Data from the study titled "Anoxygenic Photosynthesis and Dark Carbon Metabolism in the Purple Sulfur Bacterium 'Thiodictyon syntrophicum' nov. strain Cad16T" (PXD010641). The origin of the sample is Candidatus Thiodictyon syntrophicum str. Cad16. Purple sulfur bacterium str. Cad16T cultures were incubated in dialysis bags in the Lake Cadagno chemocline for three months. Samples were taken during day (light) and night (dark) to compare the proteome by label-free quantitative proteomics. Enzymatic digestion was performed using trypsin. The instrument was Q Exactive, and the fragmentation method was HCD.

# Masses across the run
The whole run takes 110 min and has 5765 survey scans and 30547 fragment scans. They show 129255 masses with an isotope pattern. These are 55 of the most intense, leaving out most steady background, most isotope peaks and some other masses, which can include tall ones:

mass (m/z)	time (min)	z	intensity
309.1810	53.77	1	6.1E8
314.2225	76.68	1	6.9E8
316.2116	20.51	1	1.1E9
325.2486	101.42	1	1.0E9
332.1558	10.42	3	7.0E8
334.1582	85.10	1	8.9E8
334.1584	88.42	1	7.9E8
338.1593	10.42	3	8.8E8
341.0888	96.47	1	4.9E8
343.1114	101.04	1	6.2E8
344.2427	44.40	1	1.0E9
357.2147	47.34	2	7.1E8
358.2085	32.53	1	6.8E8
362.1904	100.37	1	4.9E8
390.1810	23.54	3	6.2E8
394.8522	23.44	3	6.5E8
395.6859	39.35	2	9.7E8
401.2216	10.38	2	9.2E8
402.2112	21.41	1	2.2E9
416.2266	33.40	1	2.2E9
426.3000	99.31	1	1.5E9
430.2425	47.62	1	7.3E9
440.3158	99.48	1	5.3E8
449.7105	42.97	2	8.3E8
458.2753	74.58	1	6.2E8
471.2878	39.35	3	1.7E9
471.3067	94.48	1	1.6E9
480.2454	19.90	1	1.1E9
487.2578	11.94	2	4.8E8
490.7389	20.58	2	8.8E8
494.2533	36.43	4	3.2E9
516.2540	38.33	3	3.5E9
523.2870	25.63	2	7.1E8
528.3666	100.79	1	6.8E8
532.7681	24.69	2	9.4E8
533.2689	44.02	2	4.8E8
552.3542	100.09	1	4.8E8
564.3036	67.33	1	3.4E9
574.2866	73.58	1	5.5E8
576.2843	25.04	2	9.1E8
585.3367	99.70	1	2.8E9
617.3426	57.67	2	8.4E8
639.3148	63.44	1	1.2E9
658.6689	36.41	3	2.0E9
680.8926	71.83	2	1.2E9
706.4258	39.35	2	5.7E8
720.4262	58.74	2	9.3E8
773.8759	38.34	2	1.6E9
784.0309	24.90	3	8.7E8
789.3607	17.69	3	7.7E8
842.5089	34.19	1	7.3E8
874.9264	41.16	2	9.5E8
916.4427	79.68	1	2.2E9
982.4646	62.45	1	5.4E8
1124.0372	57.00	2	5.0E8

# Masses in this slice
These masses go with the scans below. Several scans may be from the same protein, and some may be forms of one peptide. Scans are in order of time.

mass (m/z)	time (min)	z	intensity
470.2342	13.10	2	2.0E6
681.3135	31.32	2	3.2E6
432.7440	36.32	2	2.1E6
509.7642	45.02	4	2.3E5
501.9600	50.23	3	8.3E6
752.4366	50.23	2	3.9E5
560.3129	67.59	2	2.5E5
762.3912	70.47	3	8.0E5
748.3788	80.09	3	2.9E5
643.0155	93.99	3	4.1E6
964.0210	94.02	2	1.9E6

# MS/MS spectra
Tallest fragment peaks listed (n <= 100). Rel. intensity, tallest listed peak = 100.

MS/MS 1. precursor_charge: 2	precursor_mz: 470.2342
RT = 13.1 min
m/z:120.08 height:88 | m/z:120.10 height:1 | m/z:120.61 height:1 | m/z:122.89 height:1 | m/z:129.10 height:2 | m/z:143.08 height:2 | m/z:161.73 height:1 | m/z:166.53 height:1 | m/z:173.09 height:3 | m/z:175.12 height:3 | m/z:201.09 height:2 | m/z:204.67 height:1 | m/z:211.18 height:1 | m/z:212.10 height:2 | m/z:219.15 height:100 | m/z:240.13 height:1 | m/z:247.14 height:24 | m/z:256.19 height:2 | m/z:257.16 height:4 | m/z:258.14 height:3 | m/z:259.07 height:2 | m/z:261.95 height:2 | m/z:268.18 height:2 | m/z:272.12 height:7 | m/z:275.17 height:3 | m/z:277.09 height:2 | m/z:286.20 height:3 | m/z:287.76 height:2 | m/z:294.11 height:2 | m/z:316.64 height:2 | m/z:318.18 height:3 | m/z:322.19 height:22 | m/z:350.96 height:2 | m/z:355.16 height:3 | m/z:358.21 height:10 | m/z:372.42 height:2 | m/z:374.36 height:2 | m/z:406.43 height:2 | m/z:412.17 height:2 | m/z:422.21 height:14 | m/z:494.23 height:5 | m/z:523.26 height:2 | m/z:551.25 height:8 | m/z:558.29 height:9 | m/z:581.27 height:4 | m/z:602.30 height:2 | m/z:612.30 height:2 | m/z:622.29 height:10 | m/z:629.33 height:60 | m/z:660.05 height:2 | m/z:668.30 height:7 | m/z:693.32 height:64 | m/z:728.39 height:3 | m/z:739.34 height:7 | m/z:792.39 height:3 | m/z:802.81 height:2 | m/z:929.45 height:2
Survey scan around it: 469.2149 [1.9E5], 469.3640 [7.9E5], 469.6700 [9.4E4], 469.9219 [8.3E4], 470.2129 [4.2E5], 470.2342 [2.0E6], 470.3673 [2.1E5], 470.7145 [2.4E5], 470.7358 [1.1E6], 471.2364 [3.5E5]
Interpreted peaks:
219.15 a2
120.08 immonium F
693.32 y6
629.33 y6-CH4SO
247.14 b2
422.21 y3
622.29 y5
358.21 y3-CH4SO
558.29 y5-CH4SO
551.25 y4
272.12 internal AAE
257.16 y2-H2O
728.39 y7-CH4SO
275.17 y2
792.39 y7
318.18 b3
173.09 internal AE-CO
258.14 y2-NH3
129.10 y1-H2O
143.08 internal AA
201.09 internal AE
277.09 internal EM[+15.9949]
259.07 internal EM[+15.9949]-H2O
Peptide: FVAAEM[+15.9949]QK (prob. 0.99)
Source protein: Protein YebE (THSYN_12615, A0A2K8U8I3, Candidatus Thiodictyon)

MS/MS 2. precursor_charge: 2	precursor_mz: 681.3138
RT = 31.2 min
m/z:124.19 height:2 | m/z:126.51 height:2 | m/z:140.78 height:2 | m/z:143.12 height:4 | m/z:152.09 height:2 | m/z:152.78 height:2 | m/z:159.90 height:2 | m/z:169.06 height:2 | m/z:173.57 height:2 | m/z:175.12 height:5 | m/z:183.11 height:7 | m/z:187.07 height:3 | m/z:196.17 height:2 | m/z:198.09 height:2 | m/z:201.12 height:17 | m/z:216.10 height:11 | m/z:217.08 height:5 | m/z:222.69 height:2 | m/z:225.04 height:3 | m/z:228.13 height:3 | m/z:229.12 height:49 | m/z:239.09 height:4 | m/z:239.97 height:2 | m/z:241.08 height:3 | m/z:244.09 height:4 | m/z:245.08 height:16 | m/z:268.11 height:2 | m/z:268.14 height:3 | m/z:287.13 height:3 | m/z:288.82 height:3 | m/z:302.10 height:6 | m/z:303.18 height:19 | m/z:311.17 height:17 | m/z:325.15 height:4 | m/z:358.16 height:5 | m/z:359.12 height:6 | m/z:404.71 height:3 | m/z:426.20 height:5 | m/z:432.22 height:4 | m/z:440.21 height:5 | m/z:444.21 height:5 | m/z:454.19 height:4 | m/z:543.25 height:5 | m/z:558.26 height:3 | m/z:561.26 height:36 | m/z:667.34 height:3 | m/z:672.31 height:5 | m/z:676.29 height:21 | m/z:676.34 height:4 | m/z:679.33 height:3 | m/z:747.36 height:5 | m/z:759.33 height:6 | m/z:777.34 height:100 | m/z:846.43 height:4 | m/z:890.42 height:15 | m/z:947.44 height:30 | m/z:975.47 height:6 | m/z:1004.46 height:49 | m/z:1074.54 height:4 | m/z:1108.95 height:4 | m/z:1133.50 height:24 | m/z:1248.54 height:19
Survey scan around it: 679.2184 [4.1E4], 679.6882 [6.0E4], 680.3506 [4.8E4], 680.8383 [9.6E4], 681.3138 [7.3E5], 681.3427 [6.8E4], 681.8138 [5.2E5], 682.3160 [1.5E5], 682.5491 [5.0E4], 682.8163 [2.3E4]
Interpreted peaks:
777.34 y6
229.12 b2
1004.46 y9
561.26 y4
947.44 y8
1133.50 y10
676.29 y5
303.18 y2
1248.54 y11
201.12 a2
245.08 internal DE
890.42 y7
359.12 internal DEGG
302.10 internal DEG
759.33 y6-H2O
175.12 y1
358.16 b3
672.31 precursor-H2O(2+)
543.25 y4-H2O
217.08 internal TD
432.22 y3
244.09 internal EGG
454.19 b5-H2O
558.26 y10-H2O(2+)
228.13 internal GGI
187.07 internal EG
169.06 internal EG-H2O
Peptide: LDEGGITDEEQR (prob. 0.99)
Source protein: Protein YebE (THSYN_12615, A0A2K8U8I3, Candidatus Thiodictyon)

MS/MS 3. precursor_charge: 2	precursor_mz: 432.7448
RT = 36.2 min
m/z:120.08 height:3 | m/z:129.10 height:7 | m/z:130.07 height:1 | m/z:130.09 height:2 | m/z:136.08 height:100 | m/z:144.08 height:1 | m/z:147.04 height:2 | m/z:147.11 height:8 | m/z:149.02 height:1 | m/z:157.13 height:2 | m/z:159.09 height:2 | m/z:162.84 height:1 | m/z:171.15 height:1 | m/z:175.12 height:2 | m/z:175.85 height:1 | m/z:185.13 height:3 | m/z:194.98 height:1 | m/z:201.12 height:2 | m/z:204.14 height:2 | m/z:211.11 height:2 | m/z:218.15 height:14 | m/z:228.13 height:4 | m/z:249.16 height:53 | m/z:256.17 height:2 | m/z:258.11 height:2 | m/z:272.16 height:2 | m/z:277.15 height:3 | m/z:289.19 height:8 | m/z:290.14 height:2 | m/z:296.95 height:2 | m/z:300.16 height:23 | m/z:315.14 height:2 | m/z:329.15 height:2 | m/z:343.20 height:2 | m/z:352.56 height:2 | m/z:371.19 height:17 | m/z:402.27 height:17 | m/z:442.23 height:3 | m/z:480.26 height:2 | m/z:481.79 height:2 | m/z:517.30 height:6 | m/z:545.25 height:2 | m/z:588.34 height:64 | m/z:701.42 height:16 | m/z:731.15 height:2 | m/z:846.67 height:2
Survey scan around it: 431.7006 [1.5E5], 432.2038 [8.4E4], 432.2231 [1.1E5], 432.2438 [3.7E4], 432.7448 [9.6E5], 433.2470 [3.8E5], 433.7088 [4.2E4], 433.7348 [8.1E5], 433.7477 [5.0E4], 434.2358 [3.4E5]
Interpreted peaks:
136.08 immonium Y
588.34 y6
249.16 a2
300.16 internal LAD
371.19 internal ADLA
402.27 y4
701.42 y7
218.15 y2
147.11 y1
289.19 y3
129.10 y1-H2O
517.30 y5
277.15 b2
185.13 internal LA
272.16 y3-NH3
256.17 internal LAA
130.09 y1-NH3
201.12 y2-NH3
157.13 internal LA-CO
Peptide: YLADLAAK (prob. 0.99)
Source protein: Protein YebE (THSYN_12615, A0A2K8U8I3, Candidatus Thiodictyon)

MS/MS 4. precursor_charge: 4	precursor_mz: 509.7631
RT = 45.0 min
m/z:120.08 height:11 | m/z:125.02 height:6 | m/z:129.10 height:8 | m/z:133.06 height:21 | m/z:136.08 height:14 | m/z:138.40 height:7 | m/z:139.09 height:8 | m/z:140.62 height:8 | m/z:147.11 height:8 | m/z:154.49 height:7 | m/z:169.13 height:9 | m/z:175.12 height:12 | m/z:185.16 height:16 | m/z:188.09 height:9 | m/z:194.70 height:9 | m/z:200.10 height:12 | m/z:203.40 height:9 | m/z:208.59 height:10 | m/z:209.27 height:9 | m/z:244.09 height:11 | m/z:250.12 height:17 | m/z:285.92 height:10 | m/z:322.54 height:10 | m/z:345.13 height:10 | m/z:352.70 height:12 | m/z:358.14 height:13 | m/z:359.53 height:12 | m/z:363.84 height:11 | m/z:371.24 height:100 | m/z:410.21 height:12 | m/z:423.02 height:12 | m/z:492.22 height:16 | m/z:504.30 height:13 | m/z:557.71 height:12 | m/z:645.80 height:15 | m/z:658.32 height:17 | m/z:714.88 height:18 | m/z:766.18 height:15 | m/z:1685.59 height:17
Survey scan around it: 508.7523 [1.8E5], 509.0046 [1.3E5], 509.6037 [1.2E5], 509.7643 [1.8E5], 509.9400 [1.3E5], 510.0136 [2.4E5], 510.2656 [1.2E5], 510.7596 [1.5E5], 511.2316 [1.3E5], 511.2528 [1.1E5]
Interpreted peaks:
371.24 y3
714.88 y13(2+)
175.12 y1
200.10 b2
Peptide: AQGDVHPVGNPHLDLDPVR (prob. 0.60) or anything else (prob. 0.40)
Source protein: Zinc ABC transporter substrate-binding protein (THSYN_19055, A0A2K8UB70, Candidatus Thiodictyon), if the peptide is right

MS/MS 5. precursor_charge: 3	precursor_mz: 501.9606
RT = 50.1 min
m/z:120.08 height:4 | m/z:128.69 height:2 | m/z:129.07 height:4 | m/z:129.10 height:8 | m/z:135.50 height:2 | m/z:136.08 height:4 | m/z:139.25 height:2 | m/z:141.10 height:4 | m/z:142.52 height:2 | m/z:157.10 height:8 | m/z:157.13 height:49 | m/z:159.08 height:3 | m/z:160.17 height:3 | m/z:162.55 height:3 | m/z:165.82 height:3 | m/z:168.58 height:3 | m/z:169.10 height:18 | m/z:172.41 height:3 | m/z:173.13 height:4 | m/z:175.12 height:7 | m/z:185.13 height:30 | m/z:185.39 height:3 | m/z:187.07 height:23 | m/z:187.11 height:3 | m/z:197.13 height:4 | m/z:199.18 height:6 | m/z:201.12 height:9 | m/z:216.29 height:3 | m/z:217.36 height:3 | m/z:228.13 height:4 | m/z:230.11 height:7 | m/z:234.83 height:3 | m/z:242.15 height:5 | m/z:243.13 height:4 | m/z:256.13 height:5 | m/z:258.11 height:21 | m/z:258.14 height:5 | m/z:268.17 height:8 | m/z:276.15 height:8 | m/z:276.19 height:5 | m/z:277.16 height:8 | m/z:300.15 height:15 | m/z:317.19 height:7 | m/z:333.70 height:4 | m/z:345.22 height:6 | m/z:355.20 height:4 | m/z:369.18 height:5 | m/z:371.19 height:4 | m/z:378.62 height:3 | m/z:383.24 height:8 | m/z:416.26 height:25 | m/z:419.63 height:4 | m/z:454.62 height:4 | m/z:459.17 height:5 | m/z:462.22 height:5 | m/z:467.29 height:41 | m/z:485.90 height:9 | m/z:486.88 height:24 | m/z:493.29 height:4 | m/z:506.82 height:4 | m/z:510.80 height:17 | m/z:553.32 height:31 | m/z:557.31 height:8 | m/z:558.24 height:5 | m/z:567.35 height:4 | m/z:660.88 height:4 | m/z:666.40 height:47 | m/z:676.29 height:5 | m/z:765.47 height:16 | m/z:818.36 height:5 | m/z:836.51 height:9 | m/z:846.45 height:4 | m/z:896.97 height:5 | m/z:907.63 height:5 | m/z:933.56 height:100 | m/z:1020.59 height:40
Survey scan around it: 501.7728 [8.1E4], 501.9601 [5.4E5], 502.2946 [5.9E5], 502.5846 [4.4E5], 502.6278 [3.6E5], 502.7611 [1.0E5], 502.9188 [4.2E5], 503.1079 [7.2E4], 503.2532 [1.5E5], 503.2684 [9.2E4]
Interpreted peaks:
933.56 y9
157.13 a2
666.40 y6
467.29 y9(2+)
1020.59 y10
553.32 y5
185.13 b2
416.26 y4
187.07 internal GE
258.11 internal AGE
169.10 internal PA
510.80 y10(2+)
765.47 y7
300.15 internal GEL
201.12 internal LS
836.51 y8
268.17 internal PAV
383.24 y7(2+)
277.16 y5(2+)
317.19 y3
175.12 y1
256.13 internal SPA
242.15 b3
371.19 b4
355.20 internal SPAV
567.35 y11(2+)
243.13 internal EL
129.07 internal AG
141.10 internal PA-CO
173.13 internal LS-CO
333.70 y6(2+)
159.08 internal GE-CO
Peptide: IAGELSPAVIHVAAR (prob. 0.99)
Source protein: Pyruvate-flavodoxin oxidoreductase (THSYN_04340, A0A2K8U3Z8, Candidatus Thiodictyon)

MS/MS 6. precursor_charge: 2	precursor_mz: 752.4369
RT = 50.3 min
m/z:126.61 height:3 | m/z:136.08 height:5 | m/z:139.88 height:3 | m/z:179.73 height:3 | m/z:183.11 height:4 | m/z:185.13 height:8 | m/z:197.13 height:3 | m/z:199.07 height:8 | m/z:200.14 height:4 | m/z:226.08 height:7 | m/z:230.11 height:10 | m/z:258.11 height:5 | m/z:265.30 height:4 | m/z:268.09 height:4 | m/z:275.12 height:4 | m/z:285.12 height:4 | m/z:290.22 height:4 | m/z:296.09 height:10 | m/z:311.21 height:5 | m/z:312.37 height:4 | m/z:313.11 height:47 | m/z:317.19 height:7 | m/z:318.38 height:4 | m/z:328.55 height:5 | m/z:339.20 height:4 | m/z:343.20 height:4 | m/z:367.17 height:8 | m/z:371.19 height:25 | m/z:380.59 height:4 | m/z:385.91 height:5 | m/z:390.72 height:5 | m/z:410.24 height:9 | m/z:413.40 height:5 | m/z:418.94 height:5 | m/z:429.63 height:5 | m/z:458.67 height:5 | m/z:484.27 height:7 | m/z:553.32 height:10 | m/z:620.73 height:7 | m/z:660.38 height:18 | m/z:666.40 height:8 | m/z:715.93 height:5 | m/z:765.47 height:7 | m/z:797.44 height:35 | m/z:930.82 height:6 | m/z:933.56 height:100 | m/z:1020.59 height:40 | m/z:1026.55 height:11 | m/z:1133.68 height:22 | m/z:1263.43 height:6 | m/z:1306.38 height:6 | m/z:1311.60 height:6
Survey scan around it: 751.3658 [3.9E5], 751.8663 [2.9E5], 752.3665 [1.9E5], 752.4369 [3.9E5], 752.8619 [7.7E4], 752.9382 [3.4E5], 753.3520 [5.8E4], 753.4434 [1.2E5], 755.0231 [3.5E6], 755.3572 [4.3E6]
The same neutral mass as scan 5, in a different charge state and at about the same time. The peaks in common include that scan's b2, b4, y3, y5, y6, y7, y9 and y10.
Interpreted peaks:
933.56 y9
1020.59 y10
371.19 b4
1133.68 y11
553.32 y5
185.13 b2
666.40 y6
317.19 y3
484.27 b5
765.47 y7
258.11 internal AGE
343.20 a4
Peptide: IAGELSPAVIHVAAR (prob. 0.99)
Source protein: Pyruvate-flavodoxin oxidoreductase (THSYN_04340, A0A2K8U3Z8, Candidatus Thiodictyon)

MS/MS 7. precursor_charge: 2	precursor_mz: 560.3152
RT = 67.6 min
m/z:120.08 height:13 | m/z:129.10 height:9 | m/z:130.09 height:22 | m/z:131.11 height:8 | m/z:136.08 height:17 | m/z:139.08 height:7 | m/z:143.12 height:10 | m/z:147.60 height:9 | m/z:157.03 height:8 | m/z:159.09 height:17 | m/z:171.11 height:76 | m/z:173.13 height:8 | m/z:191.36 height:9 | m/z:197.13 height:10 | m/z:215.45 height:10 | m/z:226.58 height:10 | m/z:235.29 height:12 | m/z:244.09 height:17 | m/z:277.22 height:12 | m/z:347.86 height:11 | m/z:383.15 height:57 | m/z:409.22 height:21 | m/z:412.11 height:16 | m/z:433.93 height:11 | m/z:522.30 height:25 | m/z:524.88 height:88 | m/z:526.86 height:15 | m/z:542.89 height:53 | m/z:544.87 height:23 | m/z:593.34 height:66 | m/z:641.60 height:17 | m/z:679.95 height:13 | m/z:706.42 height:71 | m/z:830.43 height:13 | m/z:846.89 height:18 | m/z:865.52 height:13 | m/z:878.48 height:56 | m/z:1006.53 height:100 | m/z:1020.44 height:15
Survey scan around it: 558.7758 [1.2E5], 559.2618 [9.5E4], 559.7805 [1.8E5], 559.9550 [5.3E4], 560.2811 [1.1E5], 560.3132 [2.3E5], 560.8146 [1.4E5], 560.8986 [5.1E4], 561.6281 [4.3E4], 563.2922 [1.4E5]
Interpreted peaks:
1006.53 y10
171.11 b2
706.42 y6
593.34 y5
878.48 y8
522.30 y4
409.22 y3
244.09 internal AGD
120.08 immonium F
143.12 a2
Peptide: IGAGDIAIFSR (prob. 0.90)
Source protein: Type II secretion system protein F (THSYN_27920, A0A2K8UFP5, Candidatus Thiodictyon)

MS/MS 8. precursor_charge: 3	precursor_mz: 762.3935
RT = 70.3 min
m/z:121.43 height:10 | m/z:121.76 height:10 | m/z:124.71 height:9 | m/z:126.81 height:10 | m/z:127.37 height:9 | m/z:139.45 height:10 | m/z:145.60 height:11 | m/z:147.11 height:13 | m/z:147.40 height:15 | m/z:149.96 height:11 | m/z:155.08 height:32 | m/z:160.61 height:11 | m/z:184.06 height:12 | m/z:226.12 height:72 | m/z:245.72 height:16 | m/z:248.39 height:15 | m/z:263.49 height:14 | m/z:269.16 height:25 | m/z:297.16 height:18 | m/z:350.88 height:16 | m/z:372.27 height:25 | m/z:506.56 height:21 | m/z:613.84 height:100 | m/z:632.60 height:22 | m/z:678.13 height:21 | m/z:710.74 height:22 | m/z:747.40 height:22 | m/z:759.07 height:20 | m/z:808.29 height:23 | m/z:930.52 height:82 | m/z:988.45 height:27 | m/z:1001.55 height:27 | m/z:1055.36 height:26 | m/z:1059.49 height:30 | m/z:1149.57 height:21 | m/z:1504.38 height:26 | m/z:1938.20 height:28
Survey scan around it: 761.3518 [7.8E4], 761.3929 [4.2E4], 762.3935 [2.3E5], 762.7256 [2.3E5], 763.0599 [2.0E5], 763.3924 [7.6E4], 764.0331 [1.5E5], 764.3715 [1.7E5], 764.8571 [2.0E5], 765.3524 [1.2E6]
Interpreted peaks:
613.84 y14(2+)
930.52 y10
226.12 internal APG
1059.49 b14
988.45 b13
1001.55 y11
297.16 internal GAAP
147.11 y1
Peptide: AAGAM[+15.9949]LGGGASGAAPGAAGGGLSDLLAK (prob. 0.60) or anything else (prob. 0.40)
Source protein: Protein YebE (THSYN_12615, A0A2K8U8I3, Candidatus Thiodictyon), if the peptide is right

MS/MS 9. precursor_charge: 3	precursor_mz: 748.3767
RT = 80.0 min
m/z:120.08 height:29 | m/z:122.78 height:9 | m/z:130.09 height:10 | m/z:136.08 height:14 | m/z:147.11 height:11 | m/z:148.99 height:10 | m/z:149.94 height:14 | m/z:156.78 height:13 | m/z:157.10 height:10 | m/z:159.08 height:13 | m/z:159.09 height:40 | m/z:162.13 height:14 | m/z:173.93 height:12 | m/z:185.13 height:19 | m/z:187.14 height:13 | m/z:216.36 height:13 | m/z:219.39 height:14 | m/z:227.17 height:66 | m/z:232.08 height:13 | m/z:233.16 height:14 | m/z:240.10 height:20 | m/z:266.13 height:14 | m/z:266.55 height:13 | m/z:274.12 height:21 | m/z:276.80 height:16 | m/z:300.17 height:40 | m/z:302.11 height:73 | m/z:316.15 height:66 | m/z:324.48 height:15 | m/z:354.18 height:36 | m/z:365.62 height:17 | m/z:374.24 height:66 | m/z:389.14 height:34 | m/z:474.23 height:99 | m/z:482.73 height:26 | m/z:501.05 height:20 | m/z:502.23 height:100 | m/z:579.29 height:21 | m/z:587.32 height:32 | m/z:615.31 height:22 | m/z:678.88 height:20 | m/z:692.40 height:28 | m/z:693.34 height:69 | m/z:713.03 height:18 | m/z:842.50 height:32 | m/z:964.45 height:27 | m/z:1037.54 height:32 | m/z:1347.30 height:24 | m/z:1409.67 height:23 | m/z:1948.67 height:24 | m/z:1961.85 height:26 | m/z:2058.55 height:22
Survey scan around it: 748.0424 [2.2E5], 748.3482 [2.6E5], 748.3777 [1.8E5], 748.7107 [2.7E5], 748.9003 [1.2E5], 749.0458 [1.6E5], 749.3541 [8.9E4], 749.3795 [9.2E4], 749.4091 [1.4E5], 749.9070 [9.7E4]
Interpreted peaks:
354.18 b4
1037.54 y9
842.50 y8-CH4SO
692.40 y6
964.45 b9
579.29 b6
147.11 y1
130.09 y1-NH3
Peptide: APANPQEQQQLMDVAM[+15.9949]LTLK isolated at M+1 (prob. 0.70) or APANPQEQQQ[+0.9840]LMDVAM[+15.9949]LTLK (prob. 0.15) or anything else (prob. 0.15)
Source protein: Protein YebE (THSYN_12615, A0A2K8U8I3, Candidatus Thiodictyon)

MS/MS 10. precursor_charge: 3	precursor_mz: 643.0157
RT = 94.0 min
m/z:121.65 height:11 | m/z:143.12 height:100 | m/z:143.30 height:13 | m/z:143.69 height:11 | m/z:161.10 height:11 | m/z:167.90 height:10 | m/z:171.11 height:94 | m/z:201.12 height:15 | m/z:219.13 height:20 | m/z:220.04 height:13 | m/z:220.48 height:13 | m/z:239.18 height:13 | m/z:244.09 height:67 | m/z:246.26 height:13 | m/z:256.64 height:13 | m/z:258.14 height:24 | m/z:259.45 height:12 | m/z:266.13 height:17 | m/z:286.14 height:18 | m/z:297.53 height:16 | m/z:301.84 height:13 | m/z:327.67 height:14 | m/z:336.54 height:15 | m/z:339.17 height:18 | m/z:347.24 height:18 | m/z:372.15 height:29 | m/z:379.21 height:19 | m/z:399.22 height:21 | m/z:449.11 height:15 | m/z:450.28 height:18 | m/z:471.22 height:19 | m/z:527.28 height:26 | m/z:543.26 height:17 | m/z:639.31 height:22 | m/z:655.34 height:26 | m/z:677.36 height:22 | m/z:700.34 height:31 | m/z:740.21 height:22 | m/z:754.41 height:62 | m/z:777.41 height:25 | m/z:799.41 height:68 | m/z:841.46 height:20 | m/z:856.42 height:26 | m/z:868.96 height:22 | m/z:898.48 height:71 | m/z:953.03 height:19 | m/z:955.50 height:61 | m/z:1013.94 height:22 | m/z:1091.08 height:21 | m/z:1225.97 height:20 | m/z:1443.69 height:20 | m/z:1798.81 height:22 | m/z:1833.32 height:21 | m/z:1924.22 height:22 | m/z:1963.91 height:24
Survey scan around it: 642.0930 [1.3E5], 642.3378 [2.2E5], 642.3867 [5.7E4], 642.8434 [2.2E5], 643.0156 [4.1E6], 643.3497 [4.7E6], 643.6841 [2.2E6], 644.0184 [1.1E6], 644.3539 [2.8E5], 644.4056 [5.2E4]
Interpreted peaks:
143.12 a2
171.11 b2
898.48 y17-H2O(2+)
754.41 b7
372.15 internal DQQ
527.28 b5
655.34 b6
258.14 y3-H2O
677.36 b12(2+)
399.22 b4
219.13 y2
471.22 internal DQQV
379.21 internal LHQ
286.14 internal GLD
201.12 y2-H2O
Peptide: LGLDQQVVSYLHQAVGLS (prob. 0.90)
Source protein: Protein YebE (THSYN_12615, A0A2K8U8I3, Candidatus Thiodictyon)

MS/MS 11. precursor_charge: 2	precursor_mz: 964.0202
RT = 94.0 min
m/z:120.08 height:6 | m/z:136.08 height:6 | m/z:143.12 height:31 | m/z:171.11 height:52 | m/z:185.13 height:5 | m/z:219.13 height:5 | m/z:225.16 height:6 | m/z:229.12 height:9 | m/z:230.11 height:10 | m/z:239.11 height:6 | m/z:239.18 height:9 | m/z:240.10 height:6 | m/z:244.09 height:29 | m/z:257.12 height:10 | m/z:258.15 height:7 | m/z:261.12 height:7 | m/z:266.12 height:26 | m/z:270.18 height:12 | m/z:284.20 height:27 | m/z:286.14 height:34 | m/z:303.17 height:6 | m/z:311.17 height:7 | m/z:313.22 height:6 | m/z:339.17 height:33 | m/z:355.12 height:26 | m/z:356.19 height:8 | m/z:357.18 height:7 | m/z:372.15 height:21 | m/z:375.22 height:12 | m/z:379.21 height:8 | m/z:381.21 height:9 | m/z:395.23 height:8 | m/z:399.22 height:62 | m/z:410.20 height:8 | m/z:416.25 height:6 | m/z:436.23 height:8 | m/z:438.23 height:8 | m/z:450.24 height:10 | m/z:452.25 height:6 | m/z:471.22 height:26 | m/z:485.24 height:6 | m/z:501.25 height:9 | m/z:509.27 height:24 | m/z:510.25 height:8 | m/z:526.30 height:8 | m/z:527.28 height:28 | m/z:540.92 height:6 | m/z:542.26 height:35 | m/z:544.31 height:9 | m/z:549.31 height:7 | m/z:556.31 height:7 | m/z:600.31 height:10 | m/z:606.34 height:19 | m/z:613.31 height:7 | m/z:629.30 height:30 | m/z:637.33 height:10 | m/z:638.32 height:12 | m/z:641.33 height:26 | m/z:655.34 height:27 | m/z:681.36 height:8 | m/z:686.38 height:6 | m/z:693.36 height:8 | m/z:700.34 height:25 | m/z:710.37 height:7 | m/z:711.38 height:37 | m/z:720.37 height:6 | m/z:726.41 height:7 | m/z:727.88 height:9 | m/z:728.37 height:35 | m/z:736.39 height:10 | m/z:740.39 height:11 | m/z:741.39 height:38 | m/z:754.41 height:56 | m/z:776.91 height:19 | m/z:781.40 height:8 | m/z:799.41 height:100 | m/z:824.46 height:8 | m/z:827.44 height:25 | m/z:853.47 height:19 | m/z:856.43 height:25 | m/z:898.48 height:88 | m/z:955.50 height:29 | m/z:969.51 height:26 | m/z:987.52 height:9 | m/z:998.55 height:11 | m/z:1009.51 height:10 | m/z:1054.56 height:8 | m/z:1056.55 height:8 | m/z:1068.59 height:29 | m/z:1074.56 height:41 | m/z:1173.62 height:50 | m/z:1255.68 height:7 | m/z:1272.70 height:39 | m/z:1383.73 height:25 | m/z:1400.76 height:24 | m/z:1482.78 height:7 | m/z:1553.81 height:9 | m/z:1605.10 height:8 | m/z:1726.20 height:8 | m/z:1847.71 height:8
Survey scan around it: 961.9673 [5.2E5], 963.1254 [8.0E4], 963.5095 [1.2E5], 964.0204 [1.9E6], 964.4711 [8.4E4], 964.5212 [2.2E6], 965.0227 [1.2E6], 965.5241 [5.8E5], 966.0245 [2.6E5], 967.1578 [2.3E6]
The same neutral mass as scan 10, in a different charge state and at about the same time. Recurring here: scan 10's b2, b4, b5, b6, b7 and y2.
Interpreted peaks:
898.48 y17-H2O(2+)
399.22 b4
754.41 b7
171.11 b2
1173.62 y11
1074.56 y10
1272.70 y12
741.39 b13(2+)
711.38 y7
286.14 internal GLD
143.12 a2
244.09 internal DQ
955.50 precursor-NH3(2+)
527.28 b5
284.20 b3
655.34 b6
266.12 internal HQ
471.22 internal DQQV
969.51 y9-H2O
1383.73 y13-NH3
1400.76 y13
509.27 b5-H2O
372.15 internal DQQ
853.47 b8
776.91 b14(2+)
270.18 internal VGL
638.32 b6-NH3
375.22 y4
736.39 b7-H2O
637.33 b6-H2O
257.12 internal QQ
450.24 internal LHQA
381.21 b4-H2O
501.25 internal SYLH
229.12 internal LD
987.52 y9
1056.55 y10-H2O
824.46 y8
356.19 internal QQV
510.25 b5-NH3
436.23 internal HQAV
693.36 y7-H2O
379.21 internal LHQ
1255.68 y12-NH3
726.41 a7
357.18 internal LDQ
258.15 y3-H2O
485.24 internal LDQQ
136.08 immonium Y
219.13 y2
Peptide: LGLDQQVVSYLHQAVGLS (prob. 0.99)
Source protein: Protein YebE (THSYN_12615, A0A2K8U8I3, Candidatus Thiodictyon)

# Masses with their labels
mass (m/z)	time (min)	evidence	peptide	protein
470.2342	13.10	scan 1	FVAAEM[+15.9949]QK	Protein YebE (A0A2K8U8I3)
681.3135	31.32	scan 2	LDEGGITDEEQR	Protein YebE (A0A2K8U8I3)
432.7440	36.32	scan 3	YLADLAAK	Protein YebE (A0A2K8U8I3)
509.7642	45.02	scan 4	AQGDVHPVGNPHLDLDPVR (uncertain)	Zinc ABC transporter substrate-binding protein (A0A2K8UB70), if the peptide is right
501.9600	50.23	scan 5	IAGELSPAVIHVAAR	Pyruvate-flavodoxin oxidoreductase (A0A2K8U3Z8)
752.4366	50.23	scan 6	IAGELSPAVIHVAAR	Pyruvate-flavodoxin oxidoreductase (A0A2K8U3Z8)
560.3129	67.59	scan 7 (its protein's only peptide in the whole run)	IGAGDIAIFSR	Type II secretion system protein F (A0A2K8UFP5) (rests on one peptide)
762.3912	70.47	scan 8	AAGAM[+15.9949]LGGGASGAAPGAAGGGLSDLLAK (uncertain)	Protein YebE (A0A2K8U8I3), if the peptide is right
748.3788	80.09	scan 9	APANPQEQQQLMDVAM[+15.9949]LTLK isolated at M+1 (uncertain)	Protein YebE (A0A2K8U8I3)
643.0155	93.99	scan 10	LGLDQQVVSYLHQAVGLS	Protein YebE (A0A2K8U8I3)
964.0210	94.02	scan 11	LGLDQQVVSYLHQAVGLS	Protein YebE (A0A2K8U8I3)

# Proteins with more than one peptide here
- Scans 1, 2, 3, 9, 10 and 11: 5 peptides of Protein YebE (THSYN_12615, A0A2K8U8I3, Candidatus Thiodictyon). These scans cover residues 185-204, 228-247 and 285-310 of its 310 residues. Scan 8 may belong here too.